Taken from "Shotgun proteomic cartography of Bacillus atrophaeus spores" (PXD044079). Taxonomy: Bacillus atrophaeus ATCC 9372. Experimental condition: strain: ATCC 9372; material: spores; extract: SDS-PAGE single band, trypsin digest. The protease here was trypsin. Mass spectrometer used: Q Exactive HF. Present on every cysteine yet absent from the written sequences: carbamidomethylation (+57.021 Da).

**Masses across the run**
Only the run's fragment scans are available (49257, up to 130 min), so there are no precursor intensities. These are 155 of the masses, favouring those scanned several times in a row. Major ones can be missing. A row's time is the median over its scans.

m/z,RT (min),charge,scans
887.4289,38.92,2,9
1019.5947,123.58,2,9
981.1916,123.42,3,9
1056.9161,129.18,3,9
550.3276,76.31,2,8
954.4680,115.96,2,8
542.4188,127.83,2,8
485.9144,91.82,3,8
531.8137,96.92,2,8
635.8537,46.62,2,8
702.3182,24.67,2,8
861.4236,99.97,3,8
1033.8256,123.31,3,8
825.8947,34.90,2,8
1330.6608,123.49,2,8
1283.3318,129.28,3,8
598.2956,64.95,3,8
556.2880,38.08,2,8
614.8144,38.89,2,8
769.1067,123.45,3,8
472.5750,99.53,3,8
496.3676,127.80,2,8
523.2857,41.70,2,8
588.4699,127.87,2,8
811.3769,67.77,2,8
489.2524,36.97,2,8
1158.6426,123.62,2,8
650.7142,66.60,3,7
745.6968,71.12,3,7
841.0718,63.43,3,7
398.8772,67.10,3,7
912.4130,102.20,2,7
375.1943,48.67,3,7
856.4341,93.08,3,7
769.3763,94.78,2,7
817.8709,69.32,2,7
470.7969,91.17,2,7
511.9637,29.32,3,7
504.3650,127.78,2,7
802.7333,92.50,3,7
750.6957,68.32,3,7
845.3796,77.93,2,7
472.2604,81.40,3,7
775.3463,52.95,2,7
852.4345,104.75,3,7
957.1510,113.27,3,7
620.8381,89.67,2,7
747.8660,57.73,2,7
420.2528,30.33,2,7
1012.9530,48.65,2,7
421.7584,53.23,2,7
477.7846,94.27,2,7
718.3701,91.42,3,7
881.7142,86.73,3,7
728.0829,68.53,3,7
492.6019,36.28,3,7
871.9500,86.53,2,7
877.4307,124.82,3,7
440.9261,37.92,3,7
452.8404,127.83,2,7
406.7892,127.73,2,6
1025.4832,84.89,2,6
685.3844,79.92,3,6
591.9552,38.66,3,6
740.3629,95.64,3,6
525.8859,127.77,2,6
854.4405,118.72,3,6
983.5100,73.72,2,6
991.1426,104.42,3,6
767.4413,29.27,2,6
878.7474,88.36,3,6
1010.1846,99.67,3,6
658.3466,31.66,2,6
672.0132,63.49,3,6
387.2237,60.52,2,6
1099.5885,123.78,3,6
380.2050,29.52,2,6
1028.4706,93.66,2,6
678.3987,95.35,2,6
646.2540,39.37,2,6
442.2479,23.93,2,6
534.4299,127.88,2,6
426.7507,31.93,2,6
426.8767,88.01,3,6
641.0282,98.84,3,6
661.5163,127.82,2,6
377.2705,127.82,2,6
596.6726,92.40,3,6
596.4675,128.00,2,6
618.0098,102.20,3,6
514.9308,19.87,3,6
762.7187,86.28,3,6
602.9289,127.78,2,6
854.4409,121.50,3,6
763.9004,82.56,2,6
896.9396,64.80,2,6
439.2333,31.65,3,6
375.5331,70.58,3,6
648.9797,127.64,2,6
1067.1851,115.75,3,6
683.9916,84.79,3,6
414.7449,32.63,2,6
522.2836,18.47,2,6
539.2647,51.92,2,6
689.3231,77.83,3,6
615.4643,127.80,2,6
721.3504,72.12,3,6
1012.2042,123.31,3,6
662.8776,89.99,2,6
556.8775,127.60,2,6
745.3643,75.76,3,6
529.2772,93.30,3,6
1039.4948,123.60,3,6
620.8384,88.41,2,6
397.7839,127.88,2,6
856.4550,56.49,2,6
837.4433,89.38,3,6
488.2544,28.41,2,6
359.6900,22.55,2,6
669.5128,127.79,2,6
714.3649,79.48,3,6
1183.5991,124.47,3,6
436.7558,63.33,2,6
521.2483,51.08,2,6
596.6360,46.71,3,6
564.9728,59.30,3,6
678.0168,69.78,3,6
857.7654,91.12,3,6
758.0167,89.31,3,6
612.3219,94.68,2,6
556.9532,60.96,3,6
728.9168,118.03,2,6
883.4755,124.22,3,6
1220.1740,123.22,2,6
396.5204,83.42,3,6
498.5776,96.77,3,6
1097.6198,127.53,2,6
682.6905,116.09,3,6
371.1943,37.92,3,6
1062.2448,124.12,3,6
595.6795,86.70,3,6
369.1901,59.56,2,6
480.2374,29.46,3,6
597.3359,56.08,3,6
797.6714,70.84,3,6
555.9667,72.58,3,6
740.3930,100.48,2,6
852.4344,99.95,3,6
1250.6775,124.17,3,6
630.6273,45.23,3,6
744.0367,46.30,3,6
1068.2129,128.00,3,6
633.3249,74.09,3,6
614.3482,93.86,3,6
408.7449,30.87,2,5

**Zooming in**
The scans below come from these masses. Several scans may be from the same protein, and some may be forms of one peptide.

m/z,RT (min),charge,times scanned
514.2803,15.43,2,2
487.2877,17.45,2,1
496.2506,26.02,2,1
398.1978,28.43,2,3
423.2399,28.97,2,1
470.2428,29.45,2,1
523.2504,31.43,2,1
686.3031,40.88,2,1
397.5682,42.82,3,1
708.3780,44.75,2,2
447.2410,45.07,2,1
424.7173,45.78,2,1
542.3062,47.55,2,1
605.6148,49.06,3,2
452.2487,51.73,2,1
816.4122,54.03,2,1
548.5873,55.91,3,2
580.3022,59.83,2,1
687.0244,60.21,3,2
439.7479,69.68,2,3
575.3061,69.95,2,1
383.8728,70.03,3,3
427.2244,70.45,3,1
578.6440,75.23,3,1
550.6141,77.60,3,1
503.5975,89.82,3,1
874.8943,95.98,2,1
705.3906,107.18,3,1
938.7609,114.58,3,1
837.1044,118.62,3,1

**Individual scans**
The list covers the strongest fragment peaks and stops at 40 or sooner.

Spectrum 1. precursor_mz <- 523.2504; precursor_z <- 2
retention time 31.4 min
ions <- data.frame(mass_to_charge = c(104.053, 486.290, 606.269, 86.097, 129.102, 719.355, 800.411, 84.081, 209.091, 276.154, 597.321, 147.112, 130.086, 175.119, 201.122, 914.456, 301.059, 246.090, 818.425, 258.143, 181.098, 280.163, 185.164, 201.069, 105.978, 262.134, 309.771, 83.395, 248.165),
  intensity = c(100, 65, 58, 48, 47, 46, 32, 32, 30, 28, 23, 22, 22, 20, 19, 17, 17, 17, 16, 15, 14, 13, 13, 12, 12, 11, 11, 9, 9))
Annotation:
ion	m/z
y1 +K	147.11
y2 +E	276.15
y4 +PL	486.29
y7 +DAQ	800.41
y8 +N	914.46
b2 +MN	246.09
y1-H2O	129.10
y1-NH3	130.09
y2-H2O	258.14
y5-NH3	597.32
Imm-K-NH3	84.08
Imm-L/I	86.10
Imm-M	104.05
Best candidate: MNDAQPLEK [high]
Protein: Protein-arginine kinase (mcsB, A0ABM5M3K4)

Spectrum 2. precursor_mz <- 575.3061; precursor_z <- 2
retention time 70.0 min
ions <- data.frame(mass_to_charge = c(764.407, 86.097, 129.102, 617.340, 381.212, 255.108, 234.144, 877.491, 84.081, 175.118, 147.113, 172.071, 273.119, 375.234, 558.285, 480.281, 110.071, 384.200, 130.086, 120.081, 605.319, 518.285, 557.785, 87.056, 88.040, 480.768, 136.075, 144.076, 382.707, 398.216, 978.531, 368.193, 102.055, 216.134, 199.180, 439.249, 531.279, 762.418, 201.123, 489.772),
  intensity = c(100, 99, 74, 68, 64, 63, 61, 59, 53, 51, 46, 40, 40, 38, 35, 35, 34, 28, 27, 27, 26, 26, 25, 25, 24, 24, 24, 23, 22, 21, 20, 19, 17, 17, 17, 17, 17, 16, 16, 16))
Annotation:
ion	m/z
y1 +K	147.11
y2 +S	234.14
y3 +F	381.21
y4 +V	480.28
y5 +H	617.34
y6 +F	764.41
y6 2+	382.71
y7 +L	877.49
y7 2+	439.25
y8 +T	978.53
y8 2+	489.77
y9 2+ +G	518.29
b2 +NG	172.07
b3 +T	273.12
y1-H2O	129.10
y1-NH3	130.09
y2-H2O	216.13
y8-H2O 2+	480.77
b3-H2O	255.11
b4-H2O	368.19
a1	87.06
a2	144.08
internal-FHV	384.20
internal-LFH	398.22
Imm-K-NH3	84.08
Imm-L/I	86.10
Imm-H	110.07
Imm-F	120.08
Best candidate: NGTLFHVFSK [high]
Protein: L-aspartate/L-glutamate permease (BATR1942_15180, A0ABN3ZE36)

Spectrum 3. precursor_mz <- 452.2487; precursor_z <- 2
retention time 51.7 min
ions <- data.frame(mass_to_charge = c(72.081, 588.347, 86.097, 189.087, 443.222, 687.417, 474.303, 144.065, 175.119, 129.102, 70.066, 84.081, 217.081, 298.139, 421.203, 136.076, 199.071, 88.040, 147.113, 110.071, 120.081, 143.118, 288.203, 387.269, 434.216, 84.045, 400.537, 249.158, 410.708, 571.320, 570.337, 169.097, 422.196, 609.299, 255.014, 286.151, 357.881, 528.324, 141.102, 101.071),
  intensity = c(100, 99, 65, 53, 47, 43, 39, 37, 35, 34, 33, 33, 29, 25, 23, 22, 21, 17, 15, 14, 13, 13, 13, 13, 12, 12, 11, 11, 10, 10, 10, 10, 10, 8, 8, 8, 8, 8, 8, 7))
Annotation:
ion	m/z
y1 +R	175.12
y2 +L	288.20
y3 +V	387.27
y4 +S	474.30
y5 +N	588.35
y6 +V	687.42
b2 +DT	217.08
y5-H2O	570.34
y5-NH3	571.32
b2-H2O	199.07
b3-H2O	298.14
a1	88.04
a2	189.09
Imm-V	72.08
Imm-L/I	86.10
Best candidate: DTVNSVLR [high]
Protein: Component of the GerA germination receptor (BATR1942_14445, A0ABN3ZDU7)

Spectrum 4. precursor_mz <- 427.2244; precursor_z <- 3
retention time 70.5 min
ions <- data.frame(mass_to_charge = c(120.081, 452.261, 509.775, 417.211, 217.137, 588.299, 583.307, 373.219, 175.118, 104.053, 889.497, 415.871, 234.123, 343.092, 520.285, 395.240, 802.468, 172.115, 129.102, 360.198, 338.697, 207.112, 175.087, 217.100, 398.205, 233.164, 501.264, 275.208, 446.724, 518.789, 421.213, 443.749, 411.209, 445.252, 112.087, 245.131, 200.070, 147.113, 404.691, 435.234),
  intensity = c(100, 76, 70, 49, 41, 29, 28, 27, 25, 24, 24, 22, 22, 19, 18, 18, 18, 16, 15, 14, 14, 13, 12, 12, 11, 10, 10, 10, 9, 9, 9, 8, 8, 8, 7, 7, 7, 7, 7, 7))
Annotation:
ion	m/z
y1 +R	175.12
y3 +PT	373.22
y4 +F	520.29
y5 2+ +R	338.70
y6 2+ +I	395.24
y7 2+ +N	452.26
y8 2+ +D	509.78
y9 2+ +F	583.31
y7-NH3 2+	443.75
y8-NH3 2+	501.26
a2	234.12
Imm-R-NH3	112.09
Imm-F	120.08
Best candidate: NFDNIRFPTR [high]
Protein: Protein-arginine kinase (mcsB, A0ABM5M3K4)

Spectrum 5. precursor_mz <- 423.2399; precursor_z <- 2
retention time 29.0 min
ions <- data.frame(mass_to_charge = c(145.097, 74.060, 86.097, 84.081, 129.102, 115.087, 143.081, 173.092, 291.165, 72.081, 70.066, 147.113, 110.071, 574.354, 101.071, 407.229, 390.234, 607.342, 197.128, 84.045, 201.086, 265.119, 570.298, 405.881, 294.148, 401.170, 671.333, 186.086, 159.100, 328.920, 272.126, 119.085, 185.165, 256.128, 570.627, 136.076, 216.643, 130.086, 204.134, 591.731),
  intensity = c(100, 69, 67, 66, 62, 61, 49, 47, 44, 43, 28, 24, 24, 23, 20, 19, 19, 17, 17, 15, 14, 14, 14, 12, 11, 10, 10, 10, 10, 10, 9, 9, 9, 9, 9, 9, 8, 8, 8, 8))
Annotation:
ion	m/z
y1 +K	147.11
y2 +G	204.13
y3 +S	291.17
y4 +V	390.23
y6 +AL	574.35
b2 +AA	143.08
b3 +E	272.13
y1-H2O	129.10
y1-NH3	130.09
a2	115.09
Imm-V	72.08
Imm-E-H2O	84.05
Imm-K-NH3	84.08
Imm-L/I	86.10
Best candidate: AAEALVSGK [high]
Protein: Diacylglycerol kinase (BATR1942_10310, A0ABN3ZDK4)

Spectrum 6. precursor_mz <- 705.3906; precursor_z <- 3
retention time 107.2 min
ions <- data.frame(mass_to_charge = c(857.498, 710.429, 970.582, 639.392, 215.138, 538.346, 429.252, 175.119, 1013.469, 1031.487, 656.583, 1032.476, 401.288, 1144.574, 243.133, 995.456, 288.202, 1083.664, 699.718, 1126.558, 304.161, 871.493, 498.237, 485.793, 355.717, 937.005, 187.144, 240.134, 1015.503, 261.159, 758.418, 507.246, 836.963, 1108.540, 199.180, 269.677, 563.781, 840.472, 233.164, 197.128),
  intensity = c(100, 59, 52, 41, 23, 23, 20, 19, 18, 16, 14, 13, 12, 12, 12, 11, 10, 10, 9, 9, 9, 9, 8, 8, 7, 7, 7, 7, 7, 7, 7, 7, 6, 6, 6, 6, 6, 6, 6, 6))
Annotation:
ion	m/z
y1 +R	175.12
y2 +L	288.20
y3 +L	401.29
y4 +H	538.35
y4 2+	269.68
y5 +T	639.39
y6 +A	710.43
y6 2+	355.72
y7 +F	857.50
y7 2+	429.25
y8 +L	970.58
y8 2+	485.79
y9 +I	1083.66
b2 +EL	243.13
b9	1031.49
b10 +I	1144.57
y4-NH3 2+	261.16
y7-NH3	840.47
b9-H2O	1013.47
b9-H2O 2+	507.25
b10-H2O	1126.56
b10-H2O 2+	563.78
a2	215.14
prec-NH3 3+	699.72
Best candidate: ELAEKEETTILFATHLLR [high]
Protein: ABC transporter ATP-binding protein (BATR1942_20975, A0ABN3ZHP2)

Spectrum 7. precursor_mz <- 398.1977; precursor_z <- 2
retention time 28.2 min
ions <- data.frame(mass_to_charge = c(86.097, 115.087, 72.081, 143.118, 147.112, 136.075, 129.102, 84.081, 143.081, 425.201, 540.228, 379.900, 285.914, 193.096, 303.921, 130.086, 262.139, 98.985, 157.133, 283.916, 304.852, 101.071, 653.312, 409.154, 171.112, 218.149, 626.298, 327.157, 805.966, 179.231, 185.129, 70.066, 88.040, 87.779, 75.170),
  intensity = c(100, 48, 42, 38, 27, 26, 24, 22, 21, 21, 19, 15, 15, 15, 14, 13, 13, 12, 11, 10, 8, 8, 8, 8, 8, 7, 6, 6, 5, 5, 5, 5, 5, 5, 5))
Annotation:
ion	m/z
y1 +K	147.11
y2 +D	262.14
y3 +Y	425.20
y4 +D	540.23
y5 +I	653.31
y5 2+	327.16
b2 +AA	143.08
y1-H2O	129.10
y1-NH3	130.09
a2	115.09
internal-AI-CO	157.13
internal-AI	185.13
Imm-K-NH3	84.08
Imm-L/I	86.10
Imm-D	88.04
Imm-Y	136.08
Best candidate: AAIDYDK [high]
Protein: L-aspartate/L-glutamate permease (BATR1942_15180, A0ABN3ZE36)

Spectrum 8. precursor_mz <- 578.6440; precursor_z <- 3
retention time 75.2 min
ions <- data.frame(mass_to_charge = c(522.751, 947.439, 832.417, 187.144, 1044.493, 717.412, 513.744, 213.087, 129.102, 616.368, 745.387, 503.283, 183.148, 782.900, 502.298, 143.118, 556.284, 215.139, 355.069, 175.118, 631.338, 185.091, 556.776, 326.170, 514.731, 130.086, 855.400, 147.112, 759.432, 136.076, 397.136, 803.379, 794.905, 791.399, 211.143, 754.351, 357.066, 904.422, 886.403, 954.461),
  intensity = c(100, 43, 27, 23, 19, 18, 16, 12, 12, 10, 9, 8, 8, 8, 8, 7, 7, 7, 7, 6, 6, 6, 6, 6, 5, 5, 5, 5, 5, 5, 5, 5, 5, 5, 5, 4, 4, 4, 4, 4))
Annotation:
ion	m/z
y1 +K	147.11
y4 +DQL	503.28
y5 +L	616.37
y6 +T	717.41
b2 +TL	215.14
b7	803.38
b8 +T	904.42
y1-H2O	129.10
y1-NH3	130.09
a2	187.14
Best candidate: TLTKDEDTLTLDQLK [high]
Protein: Component of the GerA germination receptor (BATR1942_14445, A0ABN3ZDU7)

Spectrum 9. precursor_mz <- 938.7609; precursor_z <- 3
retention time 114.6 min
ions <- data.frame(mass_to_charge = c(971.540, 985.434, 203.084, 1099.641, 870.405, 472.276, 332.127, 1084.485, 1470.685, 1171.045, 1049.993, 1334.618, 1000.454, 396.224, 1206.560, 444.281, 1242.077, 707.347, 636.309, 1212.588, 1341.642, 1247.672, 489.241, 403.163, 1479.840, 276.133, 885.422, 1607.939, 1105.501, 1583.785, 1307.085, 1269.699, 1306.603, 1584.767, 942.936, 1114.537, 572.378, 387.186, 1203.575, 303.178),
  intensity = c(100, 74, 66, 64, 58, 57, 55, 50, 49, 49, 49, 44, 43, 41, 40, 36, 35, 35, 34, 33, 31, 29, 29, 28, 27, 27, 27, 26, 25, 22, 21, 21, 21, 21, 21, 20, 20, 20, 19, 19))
Annotation:
ion	m/z
y2 +QR	303.18
y4 +GE	489.24
y5 +F	636.31
y6 +A	707.35
y7 +Y	870.41
y8 +D	985.43
y10 +KV	1212.59
y11 +E	1341.64
y12 +E	1470.69
y13 +I	1583.79
y14 2+ +W	885.42
y15 2+ +D	942.94
y16 2+ +D	1000.45
y17 2+ +V	1049.99
y19 2+ +NQ	1171.05
y20 2+ +A	1206.56
y21 2+ +A	1242.08
y22 2+ +E	1306.60
b2 +AM	203.08
b3 +E	332.13
b4 +A	403.16
y18-NH3 2+	1105.50
internal-AFG	276.13
internal-EEK	387.19
Best candidate: AMEAANQVDDWIEEKVDYAFGEQR [high]
Protein: Protein-arginine kinase (mcsB, A0ABM5M3K4)
Probable co-eluting peptide: KFQAGELDWAGMPLGQLPTESLPSLK/3 at m/z 938.49, with y4 444.28, y9 971.54, b11 1203.58, y12 1269.70, b12 1334.62, y14 1479.84

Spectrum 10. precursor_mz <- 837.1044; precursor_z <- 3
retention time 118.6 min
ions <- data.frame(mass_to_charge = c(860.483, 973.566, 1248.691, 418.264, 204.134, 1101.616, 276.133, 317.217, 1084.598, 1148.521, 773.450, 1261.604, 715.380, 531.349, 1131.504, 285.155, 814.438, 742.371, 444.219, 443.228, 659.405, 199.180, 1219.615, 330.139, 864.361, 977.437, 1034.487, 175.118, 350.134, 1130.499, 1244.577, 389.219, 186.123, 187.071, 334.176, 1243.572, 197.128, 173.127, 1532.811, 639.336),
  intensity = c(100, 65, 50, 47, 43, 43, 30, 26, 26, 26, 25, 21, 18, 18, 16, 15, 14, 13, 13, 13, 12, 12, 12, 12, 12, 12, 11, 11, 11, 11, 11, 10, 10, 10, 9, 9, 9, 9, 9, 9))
Annotation:
ion	m/z
y2 +GK	204.13
y3 +L	317.22
y4 +T	418.26
y5 +I	531.35
y6 +Q	659.41
y7 +N	773.45
y8 +S	860.48
y9 +I	973.57
y10 +Q	1101.62
y11 +F	1248.69
b3 +GIY	334.18
b12	1148.52
b13 +I	1261.60
y2-H2O	186.12
y10-NH3	1084.60
b12-H2O	1130.50
b13-NH3	1244.58
internal-GE	187.07
internal-FQ	276.13
internal-LGN	285.16
internal-SNQ	330.14
internal-YGE	350.13
internal-IFQ	389.22
Best candidate: GIYGEGSEALGNIFQISNQITLGK [high]
Protein: Protein-arginine kinase (mcsB, A0ABM5M3K4)

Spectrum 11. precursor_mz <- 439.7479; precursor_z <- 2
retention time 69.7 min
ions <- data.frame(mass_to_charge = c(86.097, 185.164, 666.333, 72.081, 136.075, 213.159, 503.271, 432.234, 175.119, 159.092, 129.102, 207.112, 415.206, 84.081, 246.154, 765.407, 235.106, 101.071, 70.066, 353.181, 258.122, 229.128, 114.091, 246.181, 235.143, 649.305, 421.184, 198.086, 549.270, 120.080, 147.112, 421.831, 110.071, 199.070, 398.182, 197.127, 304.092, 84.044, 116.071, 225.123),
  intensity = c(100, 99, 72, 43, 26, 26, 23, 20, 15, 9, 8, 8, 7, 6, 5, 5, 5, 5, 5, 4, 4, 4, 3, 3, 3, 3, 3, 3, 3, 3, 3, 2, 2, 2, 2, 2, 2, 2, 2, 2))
Annotation:
ion	m/z
y1 +R	175.12
y2 +A	246.15
y3 +W	432.23
y4 +A	503.27
y5 +Y	666.33
y6 +V	765.41
b2 +LV	213.16
y2-NH3	229.13
y3-NH3	415.21
y5-NH3	649.31
a2	185.16
internal-YA-CO	207.11
internal-YA	235.11
internal-AW	258.12
internal-YAW	421.18
Imm-V	72.08
Imm-L/I	86.10
Imm-Y	136.08
Imm-W	159.09
Best candidate: LVYAWAR [high]
Protein: L-aspartate/L-glutamate permease (BATR1942_15180, A0ABN3ZE36)

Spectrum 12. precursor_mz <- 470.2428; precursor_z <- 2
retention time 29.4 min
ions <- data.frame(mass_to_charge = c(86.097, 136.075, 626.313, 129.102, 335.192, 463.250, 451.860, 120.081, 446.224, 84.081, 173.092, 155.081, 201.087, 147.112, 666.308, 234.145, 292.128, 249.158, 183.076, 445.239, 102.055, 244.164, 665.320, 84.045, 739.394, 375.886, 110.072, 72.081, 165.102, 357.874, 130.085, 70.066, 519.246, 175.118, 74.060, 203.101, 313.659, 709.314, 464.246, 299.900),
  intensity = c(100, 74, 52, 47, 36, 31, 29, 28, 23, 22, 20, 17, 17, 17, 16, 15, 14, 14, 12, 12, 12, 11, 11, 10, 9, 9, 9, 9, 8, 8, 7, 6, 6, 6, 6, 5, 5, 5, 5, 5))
Annotation:
ion	m/z
y1 +K	147.11
y2 +S	234.15
y3 +T	335.19
y4 +Q	463.25
y5 +Y	626.31
y5 2+	313.66
y6 +L	739.39
b2 +EA	201.09
y1-H2O	129.10
y1-NH3	130.09
y4-H2O	445.24
y4-NH3	446.22
b2-H2O	183.08
a1	102.06
a2	173.09
internal-YQ	292.13
Imm-T	74.06
Imm-E-H2O	84.05
Imm-K-NH3	84.08
Imm-L/I	86.10
Imm-Y	136.08
Best candidate: EALYQTSK [high]
Protein: Protein-arginine kinase (mcsB, A0ABM5M3K4)

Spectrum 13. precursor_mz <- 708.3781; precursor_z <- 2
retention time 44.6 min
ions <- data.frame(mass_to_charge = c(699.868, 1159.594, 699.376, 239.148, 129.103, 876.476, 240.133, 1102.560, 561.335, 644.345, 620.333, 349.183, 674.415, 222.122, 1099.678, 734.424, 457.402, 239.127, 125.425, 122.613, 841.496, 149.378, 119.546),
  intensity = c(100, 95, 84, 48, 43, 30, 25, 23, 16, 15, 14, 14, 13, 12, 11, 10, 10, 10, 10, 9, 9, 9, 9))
Annotation:
ion	m/z
y3 +SSR	349.18
y5 +VL	561.34
y6 +I	674.42
y8 +SD	876.48
y10 +PE	1102.56
y11 +G	1159.59
y12 2+ +K	644.35
b2-H2O	239.15
b2-NH3	240.13
prec-H2O 2+	699.38
prec-NH3 2+	699.87
Best candidate: QKGPESDIVLSSR [high]
Protein: Protein-arginine kinase (mcsB, A0ABM5M3K4)

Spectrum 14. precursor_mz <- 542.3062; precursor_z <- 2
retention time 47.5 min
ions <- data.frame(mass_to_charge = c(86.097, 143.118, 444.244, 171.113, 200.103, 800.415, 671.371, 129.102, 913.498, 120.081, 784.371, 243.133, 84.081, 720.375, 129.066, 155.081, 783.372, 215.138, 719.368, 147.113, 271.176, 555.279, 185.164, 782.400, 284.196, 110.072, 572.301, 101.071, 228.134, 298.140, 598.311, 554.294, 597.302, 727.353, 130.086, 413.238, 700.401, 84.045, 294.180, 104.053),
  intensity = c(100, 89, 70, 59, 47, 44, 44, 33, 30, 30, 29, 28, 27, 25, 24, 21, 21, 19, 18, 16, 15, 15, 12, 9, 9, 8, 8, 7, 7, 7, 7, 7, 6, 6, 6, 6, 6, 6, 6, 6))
Annotation:
ion	m/z
y1 +K	147.11
y4 +PAE	444.24
y5 +Q	572.30
y6 +V	671.37
y7 +E	800.42
y8 +I	913.50
b2 +AV	171.11
b3 +I	284.20
b4 +E	413.24
y1-H2O	129.10
y1-NH3	130.09
y5-H2O	554.29
y5-NH3	555.28
y7-H2O	782.40
a2	143.12
internal-IE-CO	215.14
internal-VQ	228.13
internal-IE	243.13
internal-PAE	298.14
Imm-E-H2O	84.05
Imm-K-NH3	84.08
Imm-L/I	86.10
Imm-Q	101.07
Best candidate: AVIEVQPAEK [high]
Protein: ABC transporter ATP-binding protein (BATR1942_20975, A0ABN3ZHP2)

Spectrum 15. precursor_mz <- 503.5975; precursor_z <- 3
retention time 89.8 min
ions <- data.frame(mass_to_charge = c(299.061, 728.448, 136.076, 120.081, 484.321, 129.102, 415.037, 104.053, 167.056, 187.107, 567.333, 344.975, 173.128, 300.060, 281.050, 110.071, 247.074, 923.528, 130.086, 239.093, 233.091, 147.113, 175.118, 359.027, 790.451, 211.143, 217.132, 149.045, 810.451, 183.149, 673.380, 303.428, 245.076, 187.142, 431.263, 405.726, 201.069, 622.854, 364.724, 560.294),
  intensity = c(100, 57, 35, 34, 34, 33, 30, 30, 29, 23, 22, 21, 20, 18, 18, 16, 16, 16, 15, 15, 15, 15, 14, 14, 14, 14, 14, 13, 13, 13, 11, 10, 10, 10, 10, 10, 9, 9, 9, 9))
Annotation:
ion	m/z
y1 +K	147.11
y4 +GLN	431.26
y5 +E	560.29
y6 +I	673.38
y7 +H	810.45
y7 2+	405.73
y8 +L	923.53
y10 2+ +PI	567.33
b2 +MD	247.07
y1-H2O	129.10
y1-NH3	130.09
y11-H2O 2+	622.85
Imm-M	104.05
Imm-H	110.07
Best candidate: MDEPILHIEGLNK [high]
Protein: ABC transporter ATP-binding protein (BATR1942_20975, A0ABN3ZHP2)

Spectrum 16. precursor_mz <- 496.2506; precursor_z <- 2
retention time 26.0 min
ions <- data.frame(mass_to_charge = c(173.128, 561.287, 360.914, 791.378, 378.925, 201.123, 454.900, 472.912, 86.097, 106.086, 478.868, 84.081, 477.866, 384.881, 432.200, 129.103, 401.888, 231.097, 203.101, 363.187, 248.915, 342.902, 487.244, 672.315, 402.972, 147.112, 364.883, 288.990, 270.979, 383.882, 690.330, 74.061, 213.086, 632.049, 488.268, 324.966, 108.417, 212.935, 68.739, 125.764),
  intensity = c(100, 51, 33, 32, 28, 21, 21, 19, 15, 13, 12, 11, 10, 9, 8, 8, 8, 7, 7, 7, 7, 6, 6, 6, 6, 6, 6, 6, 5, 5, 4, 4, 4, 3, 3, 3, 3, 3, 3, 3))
Annotation:
ion	m/z
y1 +K	147.11
y3 +SE	363.19
y5 +PT	561.29
y6 +E	690.33
y7 +T	791.38
b2 +SL	201.12
y1-H2O	129.10
y6-H2O	672.32
a2	173.13
prec-H2O 2+	487.24
internal-TE-CO	203.10
internal-TE-H2O	213.09
internal-TE	231.10
Imm-T	74.06
Imm-K-NH3	84.08
Imm-L/I	86.10
Best candidate: SLTEPTSEK [high]
Protein: Component of the GerA germination receptor (BATR1942_14445, A0ABN3ZDU7)

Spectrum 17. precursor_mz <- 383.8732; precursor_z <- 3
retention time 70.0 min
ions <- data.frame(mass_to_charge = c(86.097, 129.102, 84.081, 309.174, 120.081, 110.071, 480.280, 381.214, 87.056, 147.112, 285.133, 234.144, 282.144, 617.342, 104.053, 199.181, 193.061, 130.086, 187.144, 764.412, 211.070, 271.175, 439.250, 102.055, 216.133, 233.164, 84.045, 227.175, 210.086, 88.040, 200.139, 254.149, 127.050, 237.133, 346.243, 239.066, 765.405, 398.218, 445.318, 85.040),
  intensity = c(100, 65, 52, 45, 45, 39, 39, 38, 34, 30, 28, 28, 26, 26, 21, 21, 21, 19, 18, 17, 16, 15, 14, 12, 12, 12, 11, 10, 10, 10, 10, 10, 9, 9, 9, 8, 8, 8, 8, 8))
The same neutral mass as scan 2, at another charge and at about the same time. Shared peaks include scan 2's y1, y2, y3, y4, y5, y6 and y7 2+.
Annotation:
ion	m/z
y1 +K	147.11
y2 +S	234.14
y3 +F	381.21
y4 +V	480.28
y5 +H	617.34
y5 2+	309.17
y6 +F	764.41
y7 2+ +L	439.25
y1-H2O	129.10
y1-NH3	130.09
y2-H2O	216.13
a1	87.06
internal-HV	237.13
internal-FH	285.13
internal-LFH	398.22
Imm-K-NH3	84.08
Imm-L/I	86.10
Imm-H	110.07
Imm-F	120.08
Best candidate: NGTLFHVFSK [high]
Protein: L-aspartate/L-glutamate permease (BATR1942_15180, A0ABN3ZE36)

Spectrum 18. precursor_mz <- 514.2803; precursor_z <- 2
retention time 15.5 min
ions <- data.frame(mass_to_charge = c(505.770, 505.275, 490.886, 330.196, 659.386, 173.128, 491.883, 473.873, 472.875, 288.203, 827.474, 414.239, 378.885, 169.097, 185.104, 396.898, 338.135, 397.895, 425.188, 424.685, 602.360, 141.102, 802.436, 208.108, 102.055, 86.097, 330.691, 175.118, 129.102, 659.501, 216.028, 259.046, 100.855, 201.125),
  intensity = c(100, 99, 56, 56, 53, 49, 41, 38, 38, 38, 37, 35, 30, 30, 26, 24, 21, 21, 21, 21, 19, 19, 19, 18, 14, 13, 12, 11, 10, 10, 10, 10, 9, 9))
Annotation:
ion	m/z
y1 +R	175.12
y2 +L	288.20
y5 +GKE	602.36
y7 +EA	802.44
b2-H2O	208.11
b3-NH3	338.14
prec-H2O 2+	505.28
prec-NH3 2+	505.77
Imm-L/I	86.10
Imm-E	102.06
Best candidate: QPEAGKELR [high]
Protein: ATP synthase subunit c (atpE, A0ABM5M218)

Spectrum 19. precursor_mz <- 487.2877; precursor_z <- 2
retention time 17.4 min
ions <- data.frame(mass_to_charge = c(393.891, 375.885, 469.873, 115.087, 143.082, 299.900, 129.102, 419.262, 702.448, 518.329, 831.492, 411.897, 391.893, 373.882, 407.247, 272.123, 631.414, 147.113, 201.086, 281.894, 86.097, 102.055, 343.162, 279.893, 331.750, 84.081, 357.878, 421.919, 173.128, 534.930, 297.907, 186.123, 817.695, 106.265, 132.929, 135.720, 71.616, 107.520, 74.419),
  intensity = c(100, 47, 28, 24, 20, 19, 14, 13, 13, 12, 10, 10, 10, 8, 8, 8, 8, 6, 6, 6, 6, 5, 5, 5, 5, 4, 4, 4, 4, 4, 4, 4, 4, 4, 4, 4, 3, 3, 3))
Against scan 5, this peptide measures about 128.10 Da heavier. Shared peaks include that scan's b2, b3 and y1. Shifted by that mass: that scan's y3 to 419.26 (y4 here), y4 to 518.33 (y5 here), y6 to 702.45 (y7 here).
Annotation:
ion	m/z
y1 +K	147.11
y4 +SGK	419.26
y5 +V	518.33
y6 +L	631.41
y7 +A	702.45
y8 +E	831.49
b2 +AA	143.08
b3 +E	272.12
b4 +A	343.16
y1-H2O	129.10
y8-H2O 2+	407.25
a2	115.09
Imm-K-NH3	84.08
Imm-L/I	86.10
Imm-E	102.06
Best candidate: AAEALVSGKK [high]
Protein: Diacylglycerol kinase (BATR1942_10310, A0ABN3ZDK4)

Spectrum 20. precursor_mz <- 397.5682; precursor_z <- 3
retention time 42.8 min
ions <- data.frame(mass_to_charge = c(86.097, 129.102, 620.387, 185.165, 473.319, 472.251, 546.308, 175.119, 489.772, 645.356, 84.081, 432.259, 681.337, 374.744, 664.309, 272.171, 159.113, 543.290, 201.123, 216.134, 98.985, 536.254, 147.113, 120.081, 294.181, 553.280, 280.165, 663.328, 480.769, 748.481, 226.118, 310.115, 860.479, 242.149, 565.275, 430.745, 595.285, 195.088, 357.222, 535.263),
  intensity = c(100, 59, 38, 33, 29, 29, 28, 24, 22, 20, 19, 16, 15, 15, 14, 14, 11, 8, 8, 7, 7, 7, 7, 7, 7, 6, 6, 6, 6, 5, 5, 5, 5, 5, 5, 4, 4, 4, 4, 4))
Annotation:
ion	m/z
y1 +R	175.12
y7 2+	489.77
y8 2+ +L	546.31
y7-H2O 2+	480.77
a2	185.17
Imm-L/I	86.10
Best candidate: VLEYRLIER [fairly high]
Protein: LacI family transcriptional regulator (BATR1942_04700, A0ABN3Z788)

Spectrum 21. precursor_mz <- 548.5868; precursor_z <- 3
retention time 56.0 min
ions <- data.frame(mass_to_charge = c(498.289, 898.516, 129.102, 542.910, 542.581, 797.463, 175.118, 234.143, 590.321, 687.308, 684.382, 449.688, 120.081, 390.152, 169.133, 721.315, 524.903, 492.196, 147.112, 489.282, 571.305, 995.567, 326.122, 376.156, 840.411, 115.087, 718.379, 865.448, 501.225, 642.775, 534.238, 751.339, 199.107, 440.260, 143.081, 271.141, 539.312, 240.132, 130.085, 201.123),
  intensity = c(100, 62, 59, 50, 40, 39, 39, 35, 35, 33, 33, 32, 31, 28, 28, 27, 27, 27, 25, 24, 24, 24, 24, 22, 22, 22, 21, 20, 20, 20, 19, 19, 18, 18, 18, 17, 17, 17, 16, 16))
Annotation: -
Best candidate: no reliable match
Seems to contain ions of: VPTLIMHGVK/2 at m/z 547.82, with y1 147.11, y4 440.26, y5 571.31, y6 684.38, y8 898.52, y9 995.57

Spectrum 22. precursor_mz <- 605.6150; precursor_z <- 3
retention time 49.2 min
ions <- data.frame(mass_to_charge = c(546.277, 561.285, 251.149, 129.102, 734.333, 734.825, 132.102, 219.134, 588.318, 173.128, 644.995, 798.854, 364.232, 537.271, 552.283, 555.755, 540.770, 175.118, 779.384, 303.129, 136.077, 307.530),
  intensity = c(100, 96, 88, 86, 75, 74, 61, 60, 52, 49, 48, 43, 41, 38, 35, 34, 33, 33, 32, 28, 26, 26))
Annotation:
ion	m/z
y1 +I	132.10
y2 +S	219.13
b2 +LH	251.15
b3 +L	364.23
b12 2+	734.33
b13 2+ +E	798.85
Best candidate: LHLEM[+15.9949]NANRQEDESI [fairly high]
Protein: Protein-arginine kinase (mcsB, A0ABM5M3K4)

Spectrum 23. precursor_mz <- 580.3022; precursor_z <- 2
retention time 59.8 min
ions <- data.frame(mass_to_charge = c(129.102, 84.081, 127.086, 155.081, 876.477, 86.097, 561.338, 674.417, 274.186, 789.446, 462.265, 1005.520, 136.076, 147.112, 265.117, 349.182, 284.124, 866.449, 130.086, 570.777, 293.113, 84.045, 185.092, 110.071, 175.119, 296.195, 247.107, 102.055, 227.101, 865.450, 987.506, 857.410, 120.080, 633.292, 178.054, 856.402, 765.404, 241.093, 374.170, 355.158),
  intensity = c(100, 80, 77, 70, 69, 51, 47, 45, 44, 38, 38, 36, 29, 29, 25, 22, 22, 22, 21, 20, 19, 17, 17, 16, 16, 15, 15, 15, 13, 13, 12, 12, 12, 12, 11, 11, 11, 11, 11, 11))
Compared with scan 13, this peptide measures about 256.15 Da lighter. Recurring here: scan 13's y3, y5, y6 and y8.
Annotation:
ion	m/z
y1 +R	175.12
y3 +SS	349.18
y4 +L	462.27
y5 +V	561.34
y6 +I	674.42
y7 +D	789.45
y8 +S	876.48
y9 +E	1005.52
b2 +GP	155.08
b3 +E	284.12
y9-H2O	987.51
a2	127.09
internal-PE	227.10
Imm-E-H2O	84.05
Imm-L/I	86.10
Imm-E	102.06
Best candidate: GPESDIVLSSR [high]
Protein: Protein-arginine kinase (mcsB, A0ABM5M3K4)

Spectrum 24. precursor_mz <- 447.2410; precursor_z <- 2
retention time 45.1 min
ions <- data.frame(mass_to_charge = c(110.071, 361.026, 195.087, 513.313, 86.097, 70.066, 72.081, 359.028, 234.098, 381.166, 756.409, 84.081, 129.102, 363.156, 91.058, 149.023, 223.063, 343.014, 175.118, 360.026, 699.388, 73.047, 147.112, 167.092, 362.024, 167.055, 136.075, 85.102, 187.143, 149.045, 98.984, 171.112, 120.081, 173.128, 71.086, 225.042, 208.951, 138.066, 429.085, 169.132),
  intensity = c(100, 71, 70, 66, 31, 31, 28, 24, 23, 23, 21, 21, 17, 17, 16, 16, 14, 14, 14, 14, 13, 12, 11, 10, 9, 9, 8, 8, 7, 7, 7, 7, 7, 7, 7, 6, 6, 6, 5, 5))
Annotation:
ion	m/z
y1 +R	175.12
y5	513.31
y6 +W	699.39
y7 +G	756.41
b2 +HG	195.09
b3 +W	381.17
b3-H2O	363.16
a2	167.09
internal-IG	171.11
Imm-P	70.07
Imm-L/I	86.10
Imm-H	110.07
Best candidate: HGWPAIGR [high]
Protein: L-aspartate/L-glutamate permease (BATR1942_15180, A0ABN3ZE36)

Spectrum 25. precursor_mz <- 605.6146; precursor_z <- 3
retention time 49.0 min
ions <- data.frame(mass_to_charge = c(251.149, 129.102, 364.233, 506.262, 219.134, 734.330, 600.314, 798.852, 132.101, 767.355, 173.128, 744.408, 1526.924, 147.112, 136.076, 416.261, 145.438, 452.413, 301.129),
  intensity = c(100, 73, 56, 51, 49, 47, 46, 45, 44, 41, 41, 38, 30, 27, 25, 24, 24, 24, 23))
Same precursor as scan 22 and at about the same time. Recurring here: that scan's b2, b3, b12 2+, b13 2+, y1 and y2.
Annotation:
ion	m/z
y1 +I	132.10
y2 +S	219.13
b2 +LH	251.15
b3 +L	364.23
b12 2+	734.33
b13 2+ +E	798.85
Best candidate: LHLEM[+15.9949]NANRQEDESI [fairly high]
Protein: Protein-arginine kinase (mcsB, A0ABM5M3K4)

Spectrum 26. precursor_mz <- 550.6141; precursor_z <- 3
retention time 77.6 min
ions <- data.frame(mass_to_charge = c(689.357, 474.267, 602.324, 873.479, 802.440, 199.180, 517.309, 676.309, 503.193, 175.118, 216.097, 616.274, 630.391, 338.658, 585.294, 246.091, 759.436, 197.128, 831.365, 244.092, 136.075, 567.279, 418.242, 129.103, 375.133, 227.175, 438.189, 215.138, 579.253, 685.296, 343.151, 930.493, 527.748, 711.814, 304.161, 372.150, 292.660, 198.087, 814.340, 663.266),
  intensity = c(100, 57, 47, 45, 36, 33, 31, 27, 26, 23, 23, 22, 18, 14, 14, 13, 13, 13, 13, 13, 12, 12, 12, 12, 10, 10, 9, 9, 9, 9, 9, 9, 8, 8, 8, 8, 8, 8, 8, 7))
Annotation: -
Best candidate: none found
Seems to contain ions of: LLNEIVATAR/2 at m/z 550.33, with y1 175.12, b2 227.18, y4 418.24, y5 517.31, y6 630.39, y7 759.44, y8 873.48

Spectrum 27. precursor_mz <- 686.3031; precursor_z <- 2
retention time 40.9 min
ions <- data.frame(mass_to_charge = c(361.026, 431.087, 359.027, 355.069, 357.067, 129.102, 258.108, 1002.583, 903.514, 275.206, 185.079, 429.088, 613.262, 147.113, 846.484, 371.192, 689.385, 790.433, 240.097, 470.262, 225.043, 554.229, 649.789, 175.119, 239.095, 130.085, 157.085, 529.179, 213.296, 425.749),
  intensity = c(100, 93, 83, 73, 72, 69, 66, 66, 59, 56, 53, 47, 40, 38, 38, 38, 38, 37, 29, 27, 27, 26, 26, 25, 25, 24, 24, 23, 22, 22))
Annotation: -
Best candidate: none found

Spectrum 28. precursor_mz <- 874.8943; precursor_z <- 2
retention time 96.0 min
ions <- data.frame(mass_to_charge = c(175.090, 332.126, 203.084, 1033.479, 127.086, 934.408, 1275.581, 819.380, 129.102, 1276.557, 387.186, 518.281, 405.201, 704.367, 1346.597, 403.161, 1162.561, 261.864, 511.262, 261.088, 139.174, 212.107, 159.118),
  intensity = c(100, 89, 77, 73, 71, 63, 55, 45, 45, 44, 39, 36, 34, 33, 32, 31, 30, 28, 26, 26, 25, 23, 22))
Against scan 9, the neutral mass is about 1065.49 Da lighter. The peaks in common include that scan's b2, b3 and b4. Shifted by that mass: that scan's y12 to 405.20 (y3 here).
Annotation:
ion	m/z
y3 +EEK	405.20
y4 +I	518.28
y5 +W	704.37
y6 +D	819.38
y7 +D	934.41
y8 +V	1033.48
y10 +NQ	1275.58
y11 +A	1346.60
b2 +AM	203.08
b3 +E	332.13
b4 +A	403.16
y1-H2O	129.10
y3-H2O	387.19
a2	175.09
internal-ME	261.09
Best candidate: AMEAANQVDDWIEEK [high]
Protein: Protein-arginine kinase (mcsB, A0ABM5M3K4)

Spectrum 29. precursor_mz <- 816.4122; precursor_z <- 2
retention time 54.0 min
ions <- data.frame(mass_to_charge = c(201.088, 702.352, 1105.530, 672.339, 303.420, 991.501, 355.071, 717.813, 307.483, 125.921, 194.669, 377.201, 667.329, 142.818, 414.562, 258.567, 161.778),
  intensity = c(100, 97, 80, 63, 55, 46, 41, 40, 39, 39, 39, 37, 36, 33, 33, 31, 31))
Annotation:
ion	m/z
y3 +TEK	377.20
y8	991.50
y9 +N	1105.53
b2 +AE	201.09
Best candidate: AEVNLNEIDEKTEK [fairly high]
Protein: ABC transporter ATP-binding protein (BATR1942_20975, A0ABN3ZHP2)

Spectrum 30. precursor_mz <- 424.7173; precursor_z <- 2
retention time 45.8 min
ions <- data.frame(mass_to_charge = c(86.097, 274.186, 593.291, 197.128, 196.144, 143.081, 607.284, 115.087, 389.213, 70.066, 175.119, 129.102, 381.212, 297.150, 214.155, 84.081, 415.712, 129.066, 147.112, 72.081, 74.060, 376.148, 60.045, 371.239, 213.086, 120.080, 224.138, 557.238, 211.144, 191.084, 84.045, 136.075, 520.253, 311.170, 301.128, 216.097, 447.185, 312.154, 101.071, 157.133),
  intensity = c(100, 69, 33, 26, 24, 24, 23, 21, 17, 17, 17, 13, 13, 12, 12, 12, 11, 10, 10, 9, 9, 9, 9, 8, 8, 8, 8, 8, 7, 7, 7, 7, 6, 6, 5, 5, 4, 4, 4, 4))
Annotation:
ion	m/z
y1 +R	175.12
y2 +V	274.19
y3 +D	389.21
y4 +M	520.25
y5 +S	607.28
b2-H2O	224.14
b3-H2O	311.17
b3-NH3	312.15
b5-H2O	557.24
a1	101.07
a2	214.16
prec-H2O 2+	415.71
internal-ISMD	447.19
Imm-S	60.05
Imm-V	72.08
Imm-Q-NH3	84.05
Imm-L/I	86.10
Best candidate: QISMDVR [high]
Protein: ABC transporter ATP-binding protein (BATR1942_20975, A0ABN3ZHP2)

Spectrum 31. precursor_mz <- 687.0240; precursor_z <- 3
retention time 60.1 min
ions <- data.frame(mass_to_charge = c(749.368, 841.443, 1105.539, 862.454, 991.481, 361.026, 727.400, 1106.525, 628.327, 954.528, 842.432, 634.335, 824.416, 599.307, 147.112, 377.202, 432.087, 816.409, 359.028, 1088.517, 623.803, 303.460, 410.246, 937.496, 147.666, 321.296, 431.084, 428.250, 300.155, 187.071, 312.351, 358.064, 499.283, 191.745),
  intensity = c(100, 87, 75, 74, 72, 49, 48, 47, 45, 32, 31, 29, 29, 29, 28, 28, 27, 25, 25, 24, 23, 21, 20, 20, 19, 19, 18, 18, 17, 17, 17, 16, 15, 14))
Against scan 29, this peptide measures about 427.24 Da heavier. The peaks in common include that scan's y3, y8 and y9. Moved by the same mass: scan 29's b2 to 628.33 (b6 here).
Annotation:
ion	m/z
y1 +K	147.11
y3 +TE	377.20
y5 +EK	634.34
y6 +D	749.37
y7 +I	862.45
y8 +E	991.48
y9 +N	1105.54
y14 2+	816.41
b2 +GE	187.07
b3 +I	300.16
b4 +K	428.25
b5 +A	499.28
b6 +E	628.33
b7 +V	727.40
b8 +N	841.44
b9 +L	954.53
b11 2+ +NE	599.31
y9-NH3	1088.52
b4-H2O	410.25
b8-NH3	824.42
b9-NH3	937.50
Best candidate: GEIKAEVNLNEIDEKTEK [high]
Protein: ABC transporter ATP-binding protein (BATR1942_20975, A0ABN3ZHP2)

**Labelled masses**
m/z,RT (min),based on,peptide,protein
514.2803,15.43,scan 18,QPEAGKELR,atpE
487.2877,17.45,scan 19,AAEALVSGKK,Diacylglycerol kinase (A0ABN3ZDK4)
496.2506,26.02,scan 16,SLTEPTSEK,Component of the GerA germination receptor (A0ABN3ZDU7)
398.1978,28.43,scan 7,AAIDYDK,L-aspartate/L-glutamate permease (A0ABN3ZE36)
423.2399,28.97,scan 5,AAEALVSGK,Diacylglycerol kinase (A0ABN3ZDK4)
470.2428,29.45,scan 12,EALYQTSK,mcsB
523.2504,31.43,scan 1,MNDAQPLEK,mcsB
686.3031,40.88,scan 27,unknown,-
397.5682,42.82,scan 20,VLEYRLIER,LacI family transcriptional regulator (A0ABN3Z788)
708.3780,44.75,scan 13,QKGPESDIVLSSR,mcsB
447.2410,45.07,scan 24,HGWPAIGR,L-aspartate/L-glutamate permease (A0ABN3ZE36)
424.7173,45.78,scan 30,QISMDVR,ABC transporter ATP-binding protein (A0ABN3ZHP2)
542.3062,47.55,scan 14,AVIEVQPAEK,ABC transporter ATP-binding protein (A0ABN3ZHP2)
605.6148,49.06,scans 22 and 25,LHLEM[+15.9949]NANRQEDESI,mcsB
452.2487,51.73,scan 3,DTVNSVLR,Component of the GerA germination receptor (A0ABN3ZDU7)
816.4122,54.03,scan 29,AEVNLNEIDEKTEK,ABC transporter ATP-binding protein (A0ABN3ZHP2)
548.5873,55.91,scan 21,unknown,-
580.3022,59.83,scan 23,GPESDIVLSSR,mcsB
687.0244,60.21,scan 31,GEIKAEVNLNEIDEKTEK,ABC transporter ATP-binding protein (A0ABN3ZHP2)
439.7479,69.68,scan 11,LVYAWAR,L-aspartate/L-glutamate permease (A0ABN3ZE36)
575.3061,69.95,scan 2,NGTLFHVFSK,L-aspartate/L-glutamate permease (A0ABN3ZE36)
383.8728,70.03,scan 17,NGTLFHVFSK,L-aspartate/L-glutamate permease (A0ABN3ZE36)
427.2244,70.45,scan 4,NFDNIRFPTR,mcsB
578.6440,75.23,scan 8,TLTKDEDTLTLDQLK,Component of the GerA germination receptor (A0ABN3ZDU7)
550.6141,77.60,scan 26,unknown,-
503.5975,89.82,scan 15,MDEPILHIEGLNK,ABC transporter ATP-binding protein (A0ABN3ZHP2)
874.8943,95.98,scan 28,AMEAANQVDDWIEEK,mcsB
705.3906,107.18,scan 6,ELAEKEETTILFATHLLR,ABC transporter ATP-binding protein (A0ABN3ZHP2)
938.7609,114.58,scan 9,AMEAANQVDDWIEEKVDYAFGEQR,mcsB
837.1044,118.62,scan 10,GIYGEGSEALGNIFQISNQITLGK,mcsB

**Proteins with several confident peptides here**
- Scans 1, 4, 9, 10, 12, 13, 22, 23, 25 and 28: 9 peptides of Protein-arginine kinase (mcsB, A0ABM5M3K4). These scans cover residues 17-29, 35-44, 77-85, 138-161, 208-231, 256-263 and 349-363 of its 363 residues.
- Scans 2, 7, 11, 17 and 24: 4 peptides of L-aspartate/L-glutamate permease (BATR1942_15180, A0ABN3ZE36). These scans cover residues 265-272, 316-332 and 514-520 of its 520 residues.
- Scans 3, 8 and 16: 3 peptides of Component of the GerA germination receptor (BATR1942_14445, A0ABN3ZDU7). These scans cover residues 60-74, 90-97 and 122-130 of its 480 residues.
- Scans 5 and 19: 2 peptides of Diacylglycerol kinase (BATR1942_10310, A0ABN3ZDK4). These scans cover residues 111-120 of its 300 residues.
- Scans 6, 14, 15, 29, 30 and 31: 6 peptides of ABC transporter ATP-binding protein (BATR1942_20975, A0ABN3ZHP2). These scans cover residues 1-13, 23-29, 178-195 and 210-237 of its 308 residues.